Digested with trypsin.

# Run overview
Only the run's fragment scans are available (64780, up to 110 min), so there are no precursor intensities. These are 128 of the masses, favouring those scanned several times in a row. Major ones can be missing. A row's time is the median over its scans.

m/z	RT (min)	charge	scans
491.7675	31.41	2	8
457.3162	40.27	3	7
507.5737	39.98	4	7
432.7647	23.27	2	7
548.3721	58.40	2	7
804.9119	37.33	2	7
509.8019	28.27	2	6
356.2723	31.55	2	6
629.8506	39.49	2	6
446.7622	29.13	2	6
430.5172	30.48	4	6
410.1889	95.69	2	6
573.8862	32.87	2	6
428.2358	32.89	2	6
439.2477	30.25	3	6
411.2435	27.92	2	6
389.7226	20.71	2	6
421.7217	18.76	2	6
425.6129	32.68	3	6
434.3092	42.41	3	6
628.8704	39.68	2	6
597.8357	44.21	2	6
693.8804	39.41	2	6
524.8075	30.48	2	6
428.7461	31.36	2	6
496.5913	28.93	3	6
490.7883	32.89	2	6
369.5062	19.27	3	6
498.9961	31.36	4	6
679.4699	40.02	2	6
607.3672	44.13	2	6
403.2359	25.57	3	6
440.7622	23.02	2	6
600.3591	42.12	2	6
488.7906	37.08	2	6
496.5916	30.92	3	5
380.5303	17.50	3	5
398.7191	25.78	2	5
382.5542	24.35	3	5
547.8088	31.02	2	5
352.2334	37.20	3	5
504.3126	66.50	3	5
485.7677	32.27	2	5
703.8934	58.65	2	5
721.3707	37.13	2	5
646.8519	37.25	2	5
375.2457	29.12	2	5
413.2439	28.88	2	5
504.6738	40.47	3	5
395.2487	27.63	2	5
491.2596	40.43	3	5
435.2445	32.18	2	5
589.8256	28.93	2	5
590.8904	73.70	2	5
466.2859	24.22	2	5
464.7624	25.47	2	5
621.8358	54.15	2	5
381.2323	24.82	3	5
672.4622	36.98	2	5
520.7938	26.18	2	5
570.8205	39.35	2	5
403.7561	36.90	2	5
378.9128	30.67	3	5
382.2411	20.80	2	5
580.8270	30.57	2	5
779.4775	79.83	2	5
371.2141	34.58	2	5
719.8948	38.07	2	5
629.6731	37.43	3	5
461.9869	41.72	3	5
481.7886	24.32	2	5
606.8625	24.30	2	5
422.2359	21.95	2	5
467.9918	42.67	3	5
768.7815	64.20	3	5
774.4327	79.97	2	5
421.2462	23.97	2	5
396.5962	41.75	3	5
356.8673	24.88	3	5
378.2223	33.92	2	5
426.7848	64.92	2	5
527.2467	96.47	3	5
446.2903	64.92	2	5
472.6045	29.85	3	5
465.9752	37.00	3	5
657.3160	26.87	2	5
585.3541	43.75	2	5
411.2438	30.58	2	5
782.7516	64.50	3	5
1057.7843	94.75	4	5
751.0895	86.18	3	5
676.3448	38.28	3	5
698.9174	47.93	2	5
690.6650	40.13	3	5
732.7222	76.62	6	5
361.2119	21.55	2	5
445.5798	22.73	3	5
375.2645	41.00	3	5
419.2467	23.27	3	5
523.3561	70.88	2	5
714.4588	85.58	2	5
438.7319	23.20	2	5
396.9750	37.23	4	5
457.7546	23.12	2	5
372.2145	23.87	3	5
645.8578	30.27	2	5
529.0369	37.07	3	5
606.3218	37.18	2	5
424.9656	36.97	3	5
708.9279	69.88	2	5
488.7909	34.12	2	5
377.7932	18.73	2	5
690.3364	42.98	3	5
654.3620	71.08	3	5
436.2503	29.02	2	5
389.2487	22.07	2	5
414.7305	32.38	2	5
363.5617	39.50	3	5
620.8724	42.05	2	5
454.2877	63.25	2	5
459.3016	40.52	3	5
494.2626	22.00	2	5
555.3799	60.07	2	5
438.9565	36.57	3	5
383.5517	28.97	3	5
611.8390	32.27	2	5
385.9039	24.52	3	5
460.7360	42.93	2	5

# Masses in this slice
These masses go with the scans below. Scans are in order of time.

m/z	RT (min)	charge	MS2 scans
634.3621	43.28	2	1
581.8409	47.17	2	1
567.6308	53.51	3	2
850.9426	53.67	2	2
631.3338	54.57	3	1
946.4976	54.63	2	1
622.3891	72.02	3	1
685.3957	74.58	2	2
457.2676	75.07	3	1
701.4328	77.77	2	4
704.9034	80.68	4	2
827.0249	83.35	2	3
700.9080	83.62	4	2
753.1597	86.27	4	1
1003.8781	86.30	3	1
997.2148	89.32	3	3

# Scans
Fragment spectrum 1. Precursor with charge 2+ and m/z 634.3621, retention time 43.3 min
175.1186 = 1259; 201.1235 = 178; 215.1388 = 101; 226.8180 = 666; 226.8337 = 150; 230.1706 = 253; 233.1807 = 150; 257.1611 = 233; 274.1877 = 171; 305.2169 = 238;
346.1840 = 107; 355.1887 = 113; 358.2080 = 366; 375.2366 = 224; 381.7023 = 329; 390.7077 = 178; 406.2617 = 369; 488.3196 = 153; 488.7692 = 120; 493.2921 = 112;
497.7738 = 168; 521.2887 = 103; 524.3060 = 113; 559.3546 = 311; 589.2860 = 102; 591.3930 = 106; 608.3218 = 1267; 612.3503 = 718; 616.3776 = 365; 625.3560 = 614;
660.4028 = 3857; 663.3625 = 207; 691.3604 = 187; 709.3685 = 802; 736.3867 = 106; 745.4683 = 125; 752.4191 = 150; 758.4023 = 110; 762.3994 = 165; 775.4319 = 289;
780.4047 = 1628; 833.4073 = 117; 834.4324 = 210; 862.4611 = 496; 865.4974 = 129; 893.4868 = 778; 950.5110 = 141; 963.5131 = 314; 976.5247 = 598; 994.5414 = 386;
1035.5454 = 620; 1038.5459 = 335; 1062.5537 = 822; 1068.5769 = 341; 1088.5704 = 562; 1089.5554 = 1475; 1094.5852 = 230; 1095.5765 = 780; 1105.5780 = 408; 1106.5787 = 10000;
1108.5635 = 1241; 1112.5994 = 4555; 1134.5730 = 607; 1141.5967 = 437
Leading candidate: (tmtpro)-TSDTALTVR (prob. 0.99)
Fragment assignments: 660.4028 y6 | 780.4047 b5 | 608.3218 b3 | 175.1186 y1 | 709.3685 b4 | 893.4868 b6 | 625.3560 precursor-H2O++ | 976.5247 b7-H2O | 862.4611 y8 | 994.5414 b7 | 406.2617 b1 | 358.2080 y3-NH3 | 559.3546 y5 | 775.4319 y7 | 305.2169 cleaved tag | 257.1611 y2-NH3 | 375.2366 y3 | 691.3604 b4-H2O | 274.1877 y2 | 762.3994 b5-H2O | 488.3196 y4 | 865.4974 a6 | 493.2921 b2 | 758.4023 y7-NH3

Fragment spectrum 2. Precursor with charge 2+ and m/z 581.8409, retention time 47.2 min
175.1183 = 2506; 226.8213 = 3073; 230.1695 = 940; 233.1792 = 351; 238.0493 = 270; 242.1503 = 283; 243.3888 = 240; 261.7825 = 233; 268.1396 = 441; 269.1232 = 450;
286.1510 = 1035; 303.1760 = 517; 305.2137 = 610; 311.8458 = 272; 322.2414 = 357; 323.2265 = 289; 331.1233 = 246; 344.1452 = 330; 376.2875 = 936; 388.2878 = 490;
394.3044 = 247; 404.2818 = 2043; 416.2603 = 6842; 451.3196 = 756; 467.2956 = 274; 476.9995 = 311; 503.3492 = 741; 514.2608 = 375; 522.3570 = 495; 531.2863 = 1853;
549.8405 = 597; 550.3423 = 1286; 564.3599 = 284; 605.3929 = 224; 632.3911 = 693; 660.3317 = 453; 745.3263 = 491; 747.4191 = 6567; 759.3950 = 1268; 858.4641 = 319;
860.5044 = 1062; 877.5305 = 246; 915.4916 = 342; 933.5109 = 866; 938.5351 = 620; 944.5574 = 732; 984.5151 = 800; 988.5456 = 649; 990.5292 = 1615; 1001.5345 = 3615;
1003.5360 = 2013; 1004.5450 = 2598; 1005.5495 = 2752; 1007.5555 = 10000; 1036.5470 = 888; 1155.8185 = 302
Leading candidate: (tmtpro)-VVEDIQR (prob. 0.95)
Fragment assignments: 416.2603 y3 | 747.4191 b4 | 175.1183 y1 | 404.2818 b1 | 531.2863 y4 | 759.3950 y6 | 860.5044 b5 | 286.1510 y2-NH3 | 376.2875 a1 | 503.3492 b2 | 632.3911 b3 | 305.2137 cleaved tag | 303.1760 y2 | 660.3317 y5 | 514.2608 y4-NH3 | 344.1452 int. VED

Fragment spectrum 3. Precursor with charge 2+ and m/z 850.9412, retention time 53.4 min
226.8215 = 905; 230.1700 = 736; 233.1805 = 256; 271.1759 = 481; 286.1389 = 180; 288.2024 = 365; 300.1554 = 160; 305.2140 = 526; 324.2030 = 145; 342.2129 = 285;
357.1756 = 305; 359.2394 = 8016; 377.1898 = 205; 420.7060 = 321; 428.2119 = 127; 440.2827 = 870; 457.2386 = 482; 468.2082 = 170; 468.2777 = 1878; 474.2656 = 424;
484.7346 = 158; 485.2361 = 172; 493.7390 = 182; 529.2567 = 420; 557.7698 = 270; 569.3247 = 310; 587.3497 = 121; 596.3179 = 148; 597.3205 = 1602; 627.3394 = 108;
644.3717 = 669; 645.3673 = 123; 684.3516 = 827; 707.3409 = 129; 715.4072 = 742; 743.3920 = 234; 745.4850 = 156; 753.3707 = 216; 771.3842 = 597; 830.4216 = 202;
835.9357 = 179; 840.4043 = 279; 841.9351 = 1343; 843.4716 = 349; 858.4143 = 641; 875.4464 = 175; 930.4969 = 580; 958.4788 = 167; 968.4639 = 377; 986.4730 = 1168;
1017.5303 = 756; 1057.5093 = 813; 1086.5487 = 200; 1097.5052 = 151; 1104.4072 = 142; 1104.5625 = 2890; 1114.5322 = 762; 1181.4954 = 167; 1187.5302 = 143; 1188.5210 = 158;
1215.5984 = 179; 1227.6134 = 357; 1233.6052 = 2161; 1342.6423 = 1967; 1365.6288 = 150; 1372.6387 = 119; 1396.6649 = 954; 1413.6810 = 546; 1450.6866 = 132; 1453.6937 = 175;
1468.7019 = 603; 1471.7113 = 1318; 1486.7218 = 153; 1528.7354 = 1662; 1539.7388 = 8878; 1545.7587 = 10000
Leading candidate: (tmtpro)-YESSSQAGLDAIR (prob. 0.99)
Fragment assignments: 359.2394 y3 | 1104.5625 y11 | 1233.6052 y12 | 1342.6423 b10 | 468.2777 b1 | 597.3205 b2 | 841.9351 precursor-H2O++ | 986.4730 b6 | 1396.6649 b11-NH3 | 440.2827 a1 | 684.3516 b3 | 1057.5093 b7 | 1114.5322 b8 | 1017.5303 y10 | 715.4072 y7 | 644.3717 y6 | 858.4143 b5 | 771.3842 b4 | 930.4969 y9 | 1413.6810 b11 | 305.2140 cleaved tag | 457.2386 y4-NH3 | 271.1759 y2-NH3 | 474.2656 y4 | 968.4639 b6-H2O | 288.2024 y2 | 1227.6134 b9 | 843.4716 y8 | 569.3247 a2 | 357.1756 int. AGLD | 342.2129 y3-NH3 | 840.4043 b5-H2O | 743.3920 a4 | 753.3707 b4-H2O | 830.4216 a5 | 1086.5487 y11-H2O | 286.1389 int. GLD | 1215.5984 y12-H2O | 958.4788 a6 | 300.1554 int. LDA | 1097.5052 b8-NH3 | 587.3497 y5 | 627.3394 y6-NH3

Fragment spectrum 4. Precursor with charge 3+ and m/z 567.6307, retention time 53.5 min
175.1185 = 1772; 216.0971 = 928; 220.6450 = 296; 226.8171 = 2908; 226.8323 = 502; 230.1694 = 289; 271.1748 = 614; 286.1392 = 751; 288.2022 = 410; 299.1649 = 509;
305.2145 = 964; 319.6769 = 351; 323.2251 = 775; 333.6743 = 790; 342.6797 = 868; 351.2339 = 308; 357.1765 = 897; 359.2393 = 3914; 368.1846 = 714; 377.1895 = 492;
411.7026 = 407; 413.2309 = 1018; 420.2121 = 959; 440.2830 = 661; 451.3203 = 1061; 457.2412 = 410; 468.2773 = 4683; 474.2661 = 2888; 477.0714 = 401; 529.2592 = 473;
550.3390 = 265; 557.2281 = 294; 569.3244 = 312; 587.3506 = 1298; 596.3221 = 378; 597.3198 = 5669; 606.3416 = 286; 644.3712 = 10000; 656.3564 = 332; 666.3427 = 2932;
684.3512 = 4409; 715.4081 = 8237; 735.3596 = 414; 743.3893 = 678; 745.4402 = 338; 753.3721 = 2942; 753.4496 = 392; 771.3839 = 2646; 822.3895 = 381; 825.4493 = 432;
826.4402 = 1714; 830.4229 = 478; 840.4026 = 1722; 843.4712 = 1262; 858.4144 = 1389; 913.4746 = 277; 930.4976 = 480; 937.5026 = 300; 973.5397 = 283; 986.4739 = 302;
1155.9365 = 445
Same neutral mass as scan 3, in a different charge state and at about the same time. The peaks in common include that scan's y2, y3, y4, y5, y6, y7, y8 and y9.
Leading candidate: (tmtpro)-YESSSQAGLDAIR (prob. 0.99)
Fragment assignments: 644.3712 y6 | 715.4081 y7 | 597.3198 b2 | 468.2773 b1 | 684.3512 b3 | 359.2393 y3 | 753.3721 b4-H2O | 666.3427 b3-H2O | 474.2661 y4 | 771.3839 b4 | 175.1185 y1 | 840.4026 b5-H2O | 826.4402 y8-NH3 | 858.4144 b5 | 587.3506 y5 | 843.4712 y8 | 413.2309 y8-H2O++ | 305.2145 cleaved tag | 216.0971 int. SQ | 357.1765 int. AGLD | 286.1392 int. GLD | 743.3893 a4 | 440.2830 a1 | 271.1748 y2-NH3 | 930.4976 y9 | 830.4229 a5 | 825.4493 y8-H2O | 288.2022 y2 | 457.2412 y4-NH3 | 656.3564 a3 | 569.3244 a2 | 986.4739 b6 | 913.4746 y9-NH3

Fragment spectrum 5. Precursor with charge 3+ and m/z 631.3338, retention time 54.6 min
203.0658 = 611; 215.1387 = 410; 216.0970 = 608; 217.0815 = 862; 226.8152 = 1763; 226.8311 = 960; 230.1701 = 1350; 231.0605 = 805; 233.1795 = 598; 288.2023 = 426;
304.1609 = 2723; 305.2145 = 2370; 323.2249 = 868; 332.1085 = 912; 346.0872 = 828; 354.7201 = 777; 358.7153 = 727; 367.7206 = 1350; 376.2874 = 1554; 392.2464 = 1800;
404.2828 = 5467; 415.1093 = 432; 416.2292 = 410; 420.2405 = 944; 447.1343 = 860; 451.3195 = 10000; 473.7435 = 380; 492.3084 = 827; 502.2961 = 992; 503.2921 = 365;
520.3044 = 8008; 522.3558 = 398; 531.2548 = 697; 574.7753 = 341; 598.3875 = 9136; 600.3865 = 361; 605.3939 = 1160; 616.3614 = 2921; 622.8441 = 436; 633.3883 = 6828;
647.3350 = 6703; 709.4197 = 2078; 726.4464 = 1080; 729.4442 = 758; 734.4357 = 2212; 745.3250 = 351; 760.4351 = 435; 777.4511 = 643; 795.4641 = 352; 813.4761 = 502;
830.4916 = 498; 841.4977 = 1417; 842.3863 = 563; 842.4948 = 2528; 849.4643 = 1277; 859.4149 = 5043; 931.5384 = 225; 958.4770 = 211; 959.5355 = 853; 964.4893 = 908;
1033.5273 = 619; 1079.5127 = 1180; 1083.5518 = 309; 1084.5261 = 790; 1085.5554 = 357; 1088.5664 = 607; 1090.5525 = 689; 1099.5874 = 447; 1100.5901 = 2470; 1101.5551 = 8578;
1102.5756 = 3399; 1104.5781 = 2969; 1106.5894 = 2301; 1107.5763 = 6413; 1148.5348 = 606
Leading candidate: (tmtpro)-SQLTDDDSQFK(tmtpro) (prob. 0.99)
Fragment assignments: 451.3195 y1 | 598.3875 y2 | 520.3044 b2 | 633.3883 b3 | 616.3614 b3-NH3 | 305.2145 cleaved tag | 734.4357 b4 | 709.4197 y3-NH3 | 392.2464 b1 | 849.4643 b5 | 1079.5127 b7 | 605.3939 a3 | 726.4464 y3 | 502.2961 b2-H2O | 332.1085 int. TDD | 964.4893 b6 | 447.1343 int. TDDD | 346.0872 int. DDD | 492.3084 a2 | 1148.5348 b8-H2O | 813.4761 y4 | 795.4641 y4-H2O
Probably co-isolated: (tmtpro)-VPDLTEER, 2+, precursor 631.85. Ions: 304.1609 y2 | 647.3350 y5 | 729.4442 b4 | 830.4916 b5 | 859.4149 y7 | 959.5355 b6

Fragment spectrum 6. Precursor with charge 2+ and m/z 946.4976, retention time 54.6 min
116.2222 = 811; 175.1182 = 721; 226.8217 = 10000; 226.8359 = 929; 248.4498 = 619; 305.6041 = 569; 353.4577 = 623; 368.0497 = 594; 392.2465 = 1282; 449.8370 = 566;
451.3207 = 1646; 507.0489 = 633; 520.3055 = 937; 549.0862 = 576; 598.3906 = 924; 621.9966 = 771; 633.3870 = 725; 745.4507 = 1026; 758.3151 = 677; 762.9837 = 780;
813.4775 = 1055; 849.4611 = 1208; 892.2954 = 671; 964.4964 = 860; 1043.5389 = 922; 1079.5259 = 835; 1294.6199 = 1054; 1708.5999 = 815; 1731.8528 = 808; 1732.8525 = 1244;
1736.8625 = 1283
The same neutral mass as scan 5, in a different charge state and at about the same time. The peaks in common include that scan's b2, b3, b5, b6, b7, y1, y2 and y4.
Leading candidate: (tmtpro)-SQLTDDDSQFK(tmtpro) (prob. 0.99)
Fragment assignments: 451.3207 y1 | 392.2465 b1 | 849.4611 b5 | 813.4775 y4 | 1294.6199 b9 | 520.3055 b2 | 598.3906 y2 | 1043.5389 y6 | 964.4964 b6 | 1079.5259 b7 | 633.3870 b3

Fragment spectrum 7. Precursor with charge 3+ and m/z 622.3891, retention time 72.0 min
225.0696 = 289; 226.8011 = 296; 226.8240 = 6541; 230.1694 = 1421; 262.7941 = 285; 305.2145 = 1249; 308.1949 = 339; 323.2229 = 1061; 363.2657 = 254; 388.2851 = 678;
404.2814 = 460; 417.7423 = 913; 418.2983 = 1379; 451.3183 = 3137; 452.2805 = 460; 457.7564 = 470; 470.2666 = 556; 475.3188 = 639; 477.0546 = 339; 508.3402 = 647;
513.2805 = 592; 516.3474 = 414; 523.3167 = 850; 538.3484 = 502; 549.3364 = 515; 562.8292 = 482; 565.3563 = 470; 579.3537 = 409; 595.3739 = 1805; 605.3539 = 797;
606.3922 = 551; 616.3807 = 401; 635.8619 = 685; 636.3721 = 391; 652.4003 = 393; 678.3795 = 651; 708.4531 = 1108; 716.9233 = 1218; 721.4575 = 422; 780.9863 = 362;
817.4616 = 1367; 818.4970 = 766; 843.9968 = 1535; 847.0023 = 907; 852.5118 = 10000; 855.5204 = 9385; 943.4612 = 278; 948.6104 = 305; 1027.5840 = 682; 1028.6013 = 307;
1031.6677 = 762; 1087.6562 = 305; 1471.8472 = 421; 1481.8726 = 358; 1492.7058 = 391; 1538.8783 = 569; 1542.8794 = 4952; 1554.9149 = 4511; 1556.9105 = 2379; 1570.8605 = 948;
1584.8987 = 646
Leading candidate: (tmtpro)-LMERPILIGSK(tmtpro) (prob. 0.99)
Fragment assignments: 451.3183 y1 | 595.3739 y3 | 418.2983 b1 | 817.4616 b4-NH3 | 305.2145 cleaved tag | 708.4531 y4 | 417.7423 b4++ | 1031.6677 y7 | 1027.5840 b6-NH3 | 678.3795 b3 | 549.3364 b2 | 538.3484 y2 | 457.7564 b5-NH3++ | 516.3474 y7++ | 579.3537 b7++ | 616.3807 precursor-H2O+++

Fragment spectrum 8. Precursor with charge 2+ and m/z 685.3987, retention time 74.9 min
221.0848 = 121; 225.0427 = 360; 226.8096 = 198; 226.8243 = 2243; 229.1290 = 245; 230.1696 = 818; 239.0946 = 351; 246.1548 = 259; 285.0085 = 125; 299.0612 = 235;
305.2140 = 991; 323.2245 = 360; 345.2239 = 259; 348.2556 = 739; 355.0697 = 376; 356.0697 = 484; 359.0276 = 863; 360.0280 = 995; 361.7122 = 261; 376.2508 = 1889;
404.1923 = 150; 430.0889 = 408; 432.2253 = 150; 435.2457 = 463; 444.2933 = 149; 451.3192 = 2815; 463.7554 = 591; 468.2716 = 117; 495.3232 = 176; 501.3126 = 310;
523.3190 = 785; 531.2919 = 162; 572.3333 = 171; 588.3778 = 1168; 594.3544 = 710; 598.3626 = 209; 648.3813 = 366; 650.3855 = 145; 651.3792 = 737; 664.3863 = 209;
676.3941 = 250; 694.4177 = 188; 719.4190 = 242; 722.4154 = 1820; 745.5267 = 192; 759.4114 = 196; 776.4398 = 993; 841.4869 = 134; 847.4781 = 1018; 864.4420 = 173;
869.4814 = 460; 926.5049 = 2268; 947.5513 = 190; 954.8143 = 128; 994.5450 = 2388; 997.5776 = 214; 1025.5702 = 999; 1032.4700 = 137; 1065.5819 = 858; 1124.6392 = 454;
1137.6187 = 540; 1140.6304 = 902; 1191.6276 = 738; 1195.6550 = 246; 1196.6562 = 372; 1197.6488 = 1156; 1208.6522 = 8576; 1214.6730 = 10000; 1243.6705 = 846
Leading candidate: (tmtpro)-AFAGAFGVVAR (prob. 0.99)
Fragment assignments: 994.5450 y10 | 926.5049 b7 | 376.2508 b1 | 722.4154 b5 | 847.4781 y9 | 1025.5702 b8 | 776.4398 y8 | 305.2140 cleaved tag | 523.3190 b2 | 348.2556 a1 | 651.3792 b4 | 594.3544 b3 | 869.4814 b6 | 1124.6392 b9 | 648.3813 y6 | 501.3126 y5 | 345.2239 y3 | 246.1548 y2 | 676.3941 precursor-H2O++ | 229.1290 y2-NH3 | 719.4190 y7 | 997.5776 a8 | 759.4114 y8-NH3 | 694.4177 a5 | 495.3232 a2 | 444.2933 y4 | 841.4869 a6

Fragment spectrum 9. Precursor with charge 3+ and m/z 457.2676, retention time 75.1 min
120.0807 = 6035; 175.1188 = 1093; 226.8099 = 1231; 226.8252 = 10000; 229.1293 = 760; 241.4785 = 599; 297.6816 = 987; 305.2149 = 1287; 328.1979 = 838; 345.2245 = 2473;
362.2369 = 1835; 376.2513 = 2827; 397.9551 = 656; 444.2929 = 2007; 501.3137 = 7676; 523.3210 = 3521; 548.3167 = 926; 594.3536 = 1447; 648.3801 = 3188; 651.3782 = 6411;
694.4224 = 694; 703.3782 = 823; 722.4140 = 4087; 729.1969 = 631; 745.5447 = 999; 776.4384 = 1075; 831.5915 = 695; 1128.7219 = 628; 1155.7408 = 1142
Same neutral mass as scan 8, at another charge and at about the same time. Shared peaks include scan 8's b3, b4, b5, y3, y4, y5, y6 and y8.
Leading candidate: (tmtpro)-AFAGAFGVVAR (prob. 0.99)
Fragment assignments: 501.3137 y5 | 651.3782 b4 | 120.0807 imm F | 722.4140 b5 | 523.3210 b2 | 648.3801 y6 | 376.2513 b1 | 345.2245 y3 | 444.2929 y4 | 594.3536 b3 | 305.2149 cleaved tag | 175.1188 y1 | 776.4384 y8 | 328.1979 y3-NH3 | 229.1293 y2-NH3 | 694.4224 a5

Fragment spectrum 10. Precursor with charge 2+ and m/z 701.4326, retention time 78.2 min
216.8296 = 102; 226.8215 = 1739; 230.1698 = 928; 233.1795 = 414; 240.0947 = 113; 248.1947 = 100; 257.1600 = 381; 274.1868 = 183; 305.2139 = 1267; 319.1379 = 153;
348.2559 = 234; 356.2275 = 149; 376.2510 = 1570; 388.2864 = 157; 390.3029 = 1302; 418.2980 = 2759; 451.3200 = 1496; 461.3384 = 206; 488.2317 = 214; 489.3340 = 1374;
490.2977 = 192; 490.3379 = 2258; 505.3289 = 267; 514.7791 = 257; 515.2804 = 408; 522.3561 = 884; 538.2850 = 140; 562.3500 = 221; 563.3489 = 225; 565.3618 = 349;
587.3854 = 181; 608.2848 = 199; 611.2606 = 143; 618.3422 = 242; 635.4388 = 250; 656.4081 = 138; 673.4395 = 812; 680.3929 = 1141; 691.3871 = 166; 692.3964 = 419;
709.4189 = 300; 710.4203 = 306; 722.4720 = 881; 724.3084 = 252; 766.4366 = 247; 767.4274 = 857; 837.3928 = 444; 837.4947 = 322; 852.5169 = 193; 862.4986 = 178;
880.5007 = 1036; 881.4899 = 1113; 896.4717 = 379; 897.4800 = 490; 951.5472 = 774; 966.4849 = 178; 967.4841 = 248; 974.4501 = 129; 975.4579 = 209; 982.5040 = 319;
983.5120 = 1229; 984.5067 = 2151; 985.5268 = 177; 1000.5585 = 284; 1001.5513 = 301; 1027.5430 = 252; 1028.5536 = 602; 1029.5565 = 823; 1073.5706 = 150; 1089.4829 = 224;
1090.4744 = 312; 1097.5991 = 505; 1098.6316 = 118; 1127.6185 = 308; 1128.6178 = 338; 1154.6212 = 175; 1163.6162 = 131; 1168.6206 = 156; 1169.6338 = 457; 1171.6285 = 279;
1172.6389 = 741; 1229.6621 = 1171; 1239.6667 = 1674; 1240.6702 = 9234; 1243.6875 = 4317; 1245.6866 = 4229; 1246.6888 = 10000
Leading candidate: (tmtpro)-LFDSLAK(tmtpro) (prob. 0.99)
Fragment assignments: 418.2980 b1 | 451.3200 y1 | 390.3029 a1 | 305.2139 cleaved tag | 680.3929 b3 | 880.5007 b5 | 522.3561 y2 | 722.4720 y4 | 767.4274 b4 | 951.5472 b6 | 565.3618 b2 | 837.4947 y5 | 505.3289 y2-NH3 | 635.4388 y3 | 852.5169 a5 | 862.4986 b5-H2O
Probably co-isolated: (tmtpro)-ISGFGNFVVR, 2+, precursor 700.40. Ions: 274.1868 y2 | 562.3500 b3 | 691.3871 y6 | 709.4189 b4 | 766.4366 b5 | 982.5040 y9

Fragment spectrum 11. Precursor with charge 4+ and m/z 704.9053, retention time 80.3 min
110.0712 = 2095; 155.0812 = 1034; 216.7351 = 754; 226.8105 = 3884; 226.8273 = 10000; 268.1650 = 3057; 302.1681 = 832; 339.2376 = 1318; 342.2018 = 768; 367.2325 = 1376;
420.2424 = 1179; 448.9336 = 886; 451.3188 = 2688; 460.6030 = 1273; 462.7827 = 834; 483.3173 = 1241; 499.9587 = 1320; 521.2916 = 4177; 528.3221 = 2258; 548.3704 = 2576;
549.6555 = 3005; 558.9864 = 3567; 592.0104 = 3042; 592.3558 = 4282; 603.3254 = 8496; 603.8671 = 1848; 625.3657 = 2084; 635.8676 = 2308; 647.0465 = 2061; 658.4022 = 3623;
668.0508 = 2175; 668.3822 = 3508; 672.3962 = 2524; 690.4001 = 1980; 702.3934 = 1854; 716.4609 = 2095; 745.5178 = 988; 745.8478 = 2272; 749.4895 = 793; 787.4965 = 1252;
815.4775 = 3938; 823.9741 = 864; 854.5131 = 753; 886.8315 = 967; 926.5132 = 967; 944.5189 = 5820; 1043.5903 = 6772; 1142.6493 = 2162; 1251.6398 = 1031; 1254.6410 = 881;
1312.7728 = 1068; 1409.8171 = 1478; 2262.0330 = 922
Leading candidate: (tmtpro)-DK(tmtpro)LM(ox)ASHPGLVVELVPMVTR (prob. 0.99)
Fragment assignments: 603.3254 y5 | 1043.5903 y9 | 944.5189 y8 | 592.3558 b5++ | 521.2916 b9+++ | 815.4775 y7 | 558.9864 b10+++ | 668.3822 b13+++ isotope | 268.1650 int. PGL | 592.0104 b11+++ | 635.8676 b6++ | 668.0508 b13+++ | 1142.6493 y10 | 110.0712 imm H | 702.3934 y6 | 1409.8171 y13 | 367.2325 int. PGLV | 483.3173 b3++ | 420.2424 b1 | 1312.7728 y12 | 155.0812 int. PG | 926.5132 y8-H2O | 302.1681 y5++ | 342.2018 int. VEL

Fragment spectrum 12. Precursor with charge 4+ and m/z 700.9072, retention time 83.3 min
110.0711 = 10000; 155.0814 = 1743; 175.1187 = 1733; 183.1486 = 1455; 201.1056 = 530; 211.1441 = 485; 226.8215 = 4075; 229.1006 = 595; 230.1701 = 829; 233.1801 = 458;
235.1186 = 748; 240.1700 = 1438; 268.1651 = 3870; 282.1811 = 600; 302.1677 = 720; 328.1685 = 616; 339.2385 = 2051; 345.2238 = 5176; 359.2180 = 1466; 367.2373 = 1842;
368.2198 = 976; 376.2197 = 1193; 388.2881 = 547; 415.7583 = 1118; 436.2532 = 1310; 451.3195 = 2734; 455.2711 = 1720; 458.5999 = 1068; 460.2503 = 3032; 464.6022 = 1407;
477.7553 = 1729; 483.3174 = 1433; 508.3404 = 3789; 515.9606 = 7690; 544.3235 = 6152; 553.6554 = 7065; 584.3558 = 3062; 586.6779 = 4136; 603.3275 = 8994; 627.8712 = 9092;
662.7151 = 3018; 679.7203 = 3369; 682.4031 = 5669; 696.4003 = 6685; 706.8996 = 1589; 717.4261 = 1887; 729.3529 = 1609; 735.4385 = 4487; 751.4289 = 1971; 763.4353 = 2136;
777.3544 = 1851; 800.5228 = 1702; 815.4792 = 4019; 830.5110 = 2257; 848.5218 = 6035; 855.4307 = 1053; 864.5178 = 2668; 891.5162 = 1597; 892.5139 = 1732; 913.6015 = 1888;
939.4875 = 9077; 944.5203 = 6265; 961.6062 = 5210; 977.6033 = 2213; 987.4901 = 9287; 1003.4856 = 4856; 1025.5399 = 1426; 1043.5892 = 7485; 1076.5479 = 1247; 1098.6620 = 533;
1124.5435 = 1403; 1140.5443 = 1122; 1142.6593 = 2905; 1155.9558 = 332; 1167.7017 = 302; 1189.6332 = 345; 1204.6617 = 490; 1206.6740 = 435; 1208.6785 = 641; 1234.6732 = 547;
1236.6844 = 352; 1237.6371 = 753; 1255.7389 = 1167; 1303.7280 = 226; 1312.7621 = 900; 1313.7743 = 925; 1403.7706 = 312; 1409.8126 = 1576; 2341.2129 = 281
Compared with scan 11, this peptide measures about 15.99 Da lighter. Shared peaks include that scan's y5, y5++, y7, y8, y9, y10, y12 and y13. Moved by the same mass, divided by the ion's charge: that scan's b5++ to 584.3558, b6++ to 627.8712, b9+++ to 515.9606, b10+++ to 553.6554, b11+++ to 586.6779.
Leading candidate: (tmtpro)-DK(tmtpro)LMASHPGLVVELVPMVTR (prob. 0.99)
Fragment assignments: 110.0711 imm H | 627.8712 b6++ | 603.3275 y5 | 515.9606 b9+++ | 1043.5892 y9 | 553.6554 b10+++ | 696.4003 b7++ | 944.5203 y8 | 586.6779 b11+++ | 815.4792 y7 | 268.1651 int. PGL | 584.3558 b5++ | 662.7151 b13+++ | 1142.6593 y10 | 175.1187 y1 | 1409.8126 y13 | 483.3174 b3++ | 464.6022 b7+++ | 1255.7389 y11 | 1313.7743 y12 isotope | 1312.7621 y12 | 302.1677 y5++ | 328.1685 int. VPM | 1167.7017 b5
Probably co-isolated: (tmtpro)-MVVTLIHPIAM(ox)DDGLR, 3+, precursor 701.05. Ions: 345.2238 y3 | 460.2503 y4 | 735.4385 b4 | 848.5218 b5 | 961.6062 b6 | 1003.4856 y9 | 1098.6620 b7 | 1140.5443 y10

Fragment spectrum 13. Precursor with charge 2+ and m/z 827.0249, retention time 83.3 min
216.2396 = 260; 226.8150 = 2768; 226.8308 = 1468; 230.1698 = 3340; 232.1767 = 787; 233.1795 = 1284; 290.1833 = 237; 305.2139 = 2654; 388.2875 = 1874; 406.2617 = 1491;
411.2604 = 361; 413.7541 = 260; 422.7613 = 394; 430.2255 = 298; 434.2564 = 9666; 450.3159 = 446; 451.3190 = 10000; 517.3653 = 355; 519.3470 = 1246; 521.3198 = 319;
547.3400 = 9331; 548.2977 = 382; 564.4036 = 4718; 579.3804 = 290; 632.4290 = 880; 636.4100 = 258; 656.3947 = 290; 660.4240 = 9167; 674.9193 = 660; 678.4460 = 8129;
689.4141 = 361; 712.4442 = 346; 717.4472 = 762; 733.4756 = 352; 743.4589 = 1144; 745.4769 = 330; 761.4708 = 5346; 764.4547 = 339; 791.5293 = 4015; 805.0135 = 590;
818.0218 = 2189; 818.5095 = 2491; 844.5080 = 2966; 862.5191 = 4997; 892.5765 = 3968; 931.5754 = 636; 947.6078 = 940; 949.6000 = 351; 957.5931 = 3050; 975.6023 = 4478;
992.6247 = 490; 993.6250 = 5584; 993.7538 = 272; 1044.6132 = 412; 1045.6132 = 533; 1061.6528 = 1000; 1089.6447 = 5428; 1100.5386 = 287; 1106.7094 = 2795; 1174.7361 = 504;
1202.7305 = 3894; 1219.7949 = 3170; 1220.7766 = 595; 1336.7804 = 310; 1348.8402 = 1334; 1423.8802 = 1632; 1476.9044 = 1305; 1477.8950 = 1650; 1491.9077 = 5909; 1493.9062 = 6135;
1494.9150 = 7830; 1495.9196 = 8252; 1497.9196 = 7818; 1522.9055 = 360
Leading candidate: (tmtpro)-ELLTTLNLK(tmtpro) (prob. 0.99)
Fragment assignments: 451.3190 y1 | 434.2564 b1 | 547.3400 b2 | 660.4240 b3 | 678.4460 y3 | 993.6250 y6 | 1089.6447 b7 | 761.4708 b4 | 862.5191 b5 | 564.4036 y2 | 975.6023 b6 | 791.5293 y4 | 892.5765 y5 | 1202.7305 b8 | 1219.7949 y8 | 957.5931 b6-H2O | 844.5080 b5-H2O | 1106.7094 y7 | 305.2139 cleaved tag | 818.5095 precursor-NH3++ | 818.0218 precursor-H2O++ | 406.2617 a1 | 519.3470 a2 | 743.4589 b4-H2O | 1061.6528 a7 | 947.6078 a6 | 632.4290 a3 | 1174.7361 a8 | 733.4756 a4 | 430.2255 int. TTLN

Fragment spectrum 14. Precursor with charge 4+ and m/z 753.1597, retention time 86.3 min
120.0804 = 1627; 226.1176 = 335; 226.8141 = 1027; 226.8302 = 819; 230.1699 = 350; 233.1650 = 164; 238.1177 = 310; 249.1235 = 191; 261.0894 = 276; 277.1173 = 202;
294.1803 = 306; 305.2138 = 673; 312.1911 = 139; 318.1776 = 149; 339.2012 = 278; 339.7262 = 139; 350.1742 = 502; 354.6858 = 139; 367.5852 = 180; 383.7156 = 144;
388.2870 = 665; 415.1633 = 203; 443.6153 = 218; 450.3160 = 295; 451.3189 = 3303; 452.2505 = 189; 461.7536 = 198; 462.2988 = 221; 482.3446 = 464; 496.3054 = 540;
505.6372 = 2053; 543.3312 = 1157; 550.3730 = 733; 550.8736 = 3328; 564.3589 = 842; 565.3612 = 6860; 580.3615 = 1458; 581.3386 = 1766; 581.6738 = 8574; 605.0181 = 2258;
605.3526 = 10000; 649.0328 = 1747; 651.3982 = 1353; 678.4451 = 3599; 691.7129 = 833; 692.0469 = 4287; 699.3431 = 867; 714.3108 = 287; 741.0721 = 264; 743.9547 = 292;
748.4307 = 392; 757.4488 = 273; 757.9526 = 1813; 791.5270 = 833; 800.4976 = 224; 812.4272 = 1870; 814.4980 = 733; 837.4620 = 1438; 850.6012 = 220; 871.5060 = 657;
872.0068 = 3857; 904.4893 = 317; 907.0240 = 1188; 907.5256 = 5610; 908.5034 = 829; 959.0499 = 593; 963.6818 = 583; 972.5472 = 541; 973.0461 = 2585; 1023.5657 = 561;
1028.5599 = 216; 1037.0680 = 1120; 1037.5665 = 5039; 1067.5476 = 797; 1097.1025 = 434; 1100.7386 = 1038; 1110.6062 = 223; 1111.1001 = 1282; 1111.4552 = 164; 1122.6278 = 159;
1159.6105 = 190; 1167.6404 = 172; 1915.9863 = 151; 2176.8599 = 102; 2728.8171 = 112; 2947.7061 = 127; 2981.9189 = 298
Leading candidate: (tmtpro)-M(ox)GW(kyn)LPSAPQLGTNPLTIAGEAEK(tmtpro) (prob. 0.40); other (prob. 0.60)
Fragment assignments: 451.3189 y1 | 812.4272 b4 | 580.3615 y2 | 837.4620 y5 | 651.3982 y3 | 699.3431 b3 | 908.5034 y6 | 1067.5476 b7 | 305.2138 cleaved tag | 748.4307 b4-CH4SO | 452.2505 b1 | 1122.6278 y8

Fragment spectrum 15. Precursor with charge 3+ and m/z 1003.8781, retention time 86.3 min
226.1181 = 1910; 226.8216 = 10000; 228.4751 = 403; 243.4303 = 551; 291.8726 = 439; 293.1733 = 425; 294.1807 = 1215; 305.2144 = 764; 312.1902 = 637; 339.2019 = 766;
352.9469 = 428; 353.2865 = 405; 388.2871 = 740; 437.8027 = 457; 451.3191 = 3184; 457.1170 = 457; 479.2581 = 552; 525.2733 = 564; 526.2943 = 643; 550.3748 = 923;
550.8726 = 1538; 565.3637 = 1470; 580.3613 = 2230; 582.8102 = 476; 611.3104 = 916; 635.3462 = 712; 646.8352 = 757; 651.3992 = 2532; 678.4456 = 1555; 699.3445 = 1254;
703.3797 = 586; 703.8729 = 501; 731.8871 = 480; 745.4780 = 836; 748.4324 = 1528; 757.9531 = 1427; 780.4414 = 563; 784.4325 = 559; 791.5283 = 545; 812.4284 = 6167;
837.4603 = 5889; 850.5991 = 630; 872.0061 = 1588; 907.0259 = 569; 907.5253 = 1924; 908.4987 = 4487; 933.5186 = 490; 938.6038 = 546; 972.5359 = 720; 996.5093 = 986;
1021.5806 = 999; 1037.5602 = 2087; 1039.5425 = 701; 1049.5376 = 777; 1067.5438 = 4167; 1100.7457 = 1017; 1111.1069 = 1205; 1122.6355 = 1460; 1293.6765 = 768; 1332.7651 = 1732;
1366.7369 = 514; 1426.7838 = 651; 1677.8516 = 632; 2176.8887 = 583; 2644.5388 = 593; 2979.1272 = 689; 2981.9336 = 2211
Leading candidate: (tmtpro)-M(ox)GW(kyn)LPSAPQLGTNPLTIAGEAEK(tmtpro) (prob. 0.90)
Fragment assignments: 812.4284 b4 | 837.4603 y5 | 908.4987 y6 | 1067.5438 b7 | 451.3191 y1 | 651.3992 y3 | 580.3613 y2 | 226.1181 int. PQ | 1332.7651 y10 | 748.4324 b4-CH4SO | 1122.6355 y8 | 699.3445 b3 | 294.1807 int. PLT-H2O | 1021.5806 y7 | 996.5093 b6 | 611.3104 int. PQLGTN | 1049.5376 b7-H2O | 339.2019 int. PQL | 305.2144 cleaved tag | 635.3462 b3-CH4SO | 312.1902 int. PLT | 1677.8516 b13 | 780.4414 y4 | 784.4325 a4

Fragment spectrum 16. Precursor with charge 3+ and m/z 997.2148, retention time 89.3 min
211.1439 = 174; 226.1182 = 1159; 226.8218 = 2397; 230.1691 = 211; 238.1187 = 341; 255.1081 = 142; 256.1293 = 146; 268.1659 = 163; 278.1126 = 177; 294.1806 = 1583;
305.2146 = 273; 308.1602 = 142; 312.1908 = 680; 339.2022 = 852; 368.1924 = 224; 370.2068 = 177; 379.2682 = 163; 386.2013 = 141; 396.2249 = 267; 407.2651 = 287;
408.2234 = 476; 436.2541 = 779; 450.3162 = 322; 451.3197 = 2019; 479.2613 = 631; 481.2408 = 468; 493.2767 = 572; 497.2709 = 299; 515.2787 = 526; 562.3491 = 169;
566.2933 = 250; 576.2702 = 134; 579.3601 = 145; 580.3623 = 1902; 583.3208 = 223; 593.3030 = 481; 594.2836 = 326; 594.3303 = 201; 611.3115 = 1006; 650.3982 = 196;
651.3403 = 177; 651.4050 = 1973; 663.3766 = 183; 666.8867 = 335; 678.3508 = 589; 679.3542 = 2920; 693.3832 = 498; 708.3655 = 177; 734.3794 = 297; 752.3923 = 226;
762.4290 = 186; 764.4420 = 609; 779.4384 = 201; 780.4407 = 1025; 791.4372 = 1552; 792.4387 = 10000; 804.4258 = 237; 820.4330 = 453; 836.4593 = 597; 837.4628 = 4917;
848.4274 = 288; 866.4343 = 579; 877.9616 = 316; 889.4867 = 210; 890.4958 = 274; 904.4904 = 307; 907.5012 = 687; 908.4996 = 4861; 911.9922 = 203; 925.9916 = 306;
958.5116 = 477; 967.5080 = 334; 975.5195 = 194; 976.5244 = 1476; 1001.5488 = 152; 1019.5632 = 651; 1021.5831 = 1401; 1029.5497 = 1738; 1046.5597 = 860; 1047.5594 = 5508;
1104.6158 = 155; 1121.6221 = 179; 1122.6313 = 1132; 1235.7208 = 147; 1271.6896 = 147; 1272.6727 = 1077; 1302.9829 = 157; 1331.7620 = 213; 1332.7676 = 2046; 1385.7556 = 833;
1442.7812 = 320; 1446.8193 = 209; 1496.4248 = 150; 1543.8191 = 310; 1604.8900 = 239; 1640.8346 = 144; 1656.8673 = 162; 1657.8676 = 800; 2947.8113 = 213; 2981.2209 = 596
Against scan 15, the neutral mass is about 19.99 Da lighter. Shared peaks include that scan's y2, y3, y4, y5, y6, y7, y8 and y10. Moved by the same mass: scan 15's b3 to 679.3542, b4 to 792.4387, b6 to 976.5244, b7 to 1047.5594, b13 to 1657.8676.
Leading candidate: (tmtpro)-MGWLPSAPQLGTNPLTIAGEAEK(tmtpro) (prob. 0.99)
Fragment assignments: 792.4387 b4 | 1047.5594 b7 | 837.4628 y5 | 908.4996 y6 | 679.3542 b3 | 1332.7676 y10 | 451.3197 y1 | 651.4050 y3 | 580.3623 y2 | 1029.5497 b7-H2O | 294.1806 int. PLT-H2O | 976.5244 b6 | 1021.5831 y7 | 226.1182 int. PQ | 1122.6313 y8 | 1272.6727 b9 | 780.4407 y4 | 611.3115 int. PQLGTN | 339.2022 int. PQL | 1385.7556 b10 | 1657.8676 b13 | 436.2541 b1 | 312.1908 int. PLT | 1019.5632 a7 | 764.4420 a4 | 493.2767 b2 | 958.5116 b6-H2O | 481.2408 int. PSAPQ | 820.4330 y5-NH3 | 238.1187 int. PSA-H2O | 666.8867 y10++ | 1442.7812 b11 | 1543.8191 b12 | 497.2709 int. PQLGT | 890.4958 y6-H2O | 305.2146 cleaved tag | 396.2249 int. PQLG | 1604.8900 y13 | 889.4867 b5 | 1446.8193 y11 | 762.4290 y4-H2O | 211.1439 int. LP | 562.3491 y2-H2O | 1104.6158 y8-H2O | 1235.7208 y9 | 256.1293 int. PSA | 1640.8346 b13-NH3 | 386.2013 int. LGTN

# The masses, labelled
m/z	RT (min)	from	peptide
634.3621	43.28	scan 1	(tmtpro)-TSDTALTVR
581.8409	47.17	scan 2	(tmtpro)-VVEDIQR
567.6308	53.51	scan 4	(tmtpro)-YESSSQAGLDAIR
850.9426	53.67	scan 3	(tmtpro)-YESSSQAGLDAIR
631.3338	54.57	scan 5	(tmtpro)-SQLTDDDSQFK(tmtpro)
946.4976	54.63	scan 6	(tmtpro)-SQLTDDDSQFK(tmtpro)
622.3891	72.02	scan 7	(tmtpro)-LMERPILIGSK(tmtpro)
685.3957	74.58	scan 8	(tmtpro)-AFAGAFGVVAR
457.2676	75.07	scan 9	(tmtpro)-AFAGAFGVVAR
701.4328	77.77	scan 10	(tmtpro)-LFDSLAK(tmtpro)
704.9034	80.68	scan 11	(tmtpro)-DK(tmtpro)LM(ox)ASHPGLVVELVPMVTR
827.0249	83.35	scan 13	(tmtpro)-ELLTTLNLK(tmtpro)
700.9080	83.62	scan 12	(tmtpro)-DK(tmtpro)LMASHPGLVVELVPMVTR
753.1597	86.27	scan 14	(tmtpro)-M(ox)GW(kyn)LPSAPQLGTNPLTIAGEAEK(tmtpro) (only a guess)
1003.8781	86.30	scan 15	(tmtpro)-M(ox)GW(kyn)LPSAPQLGTNPLTIAGEAEK(tmtpro)
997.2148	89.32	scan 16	(tmtpro)-MGWLPSAPQLGTNPLTIAGEAEK(tmtpro)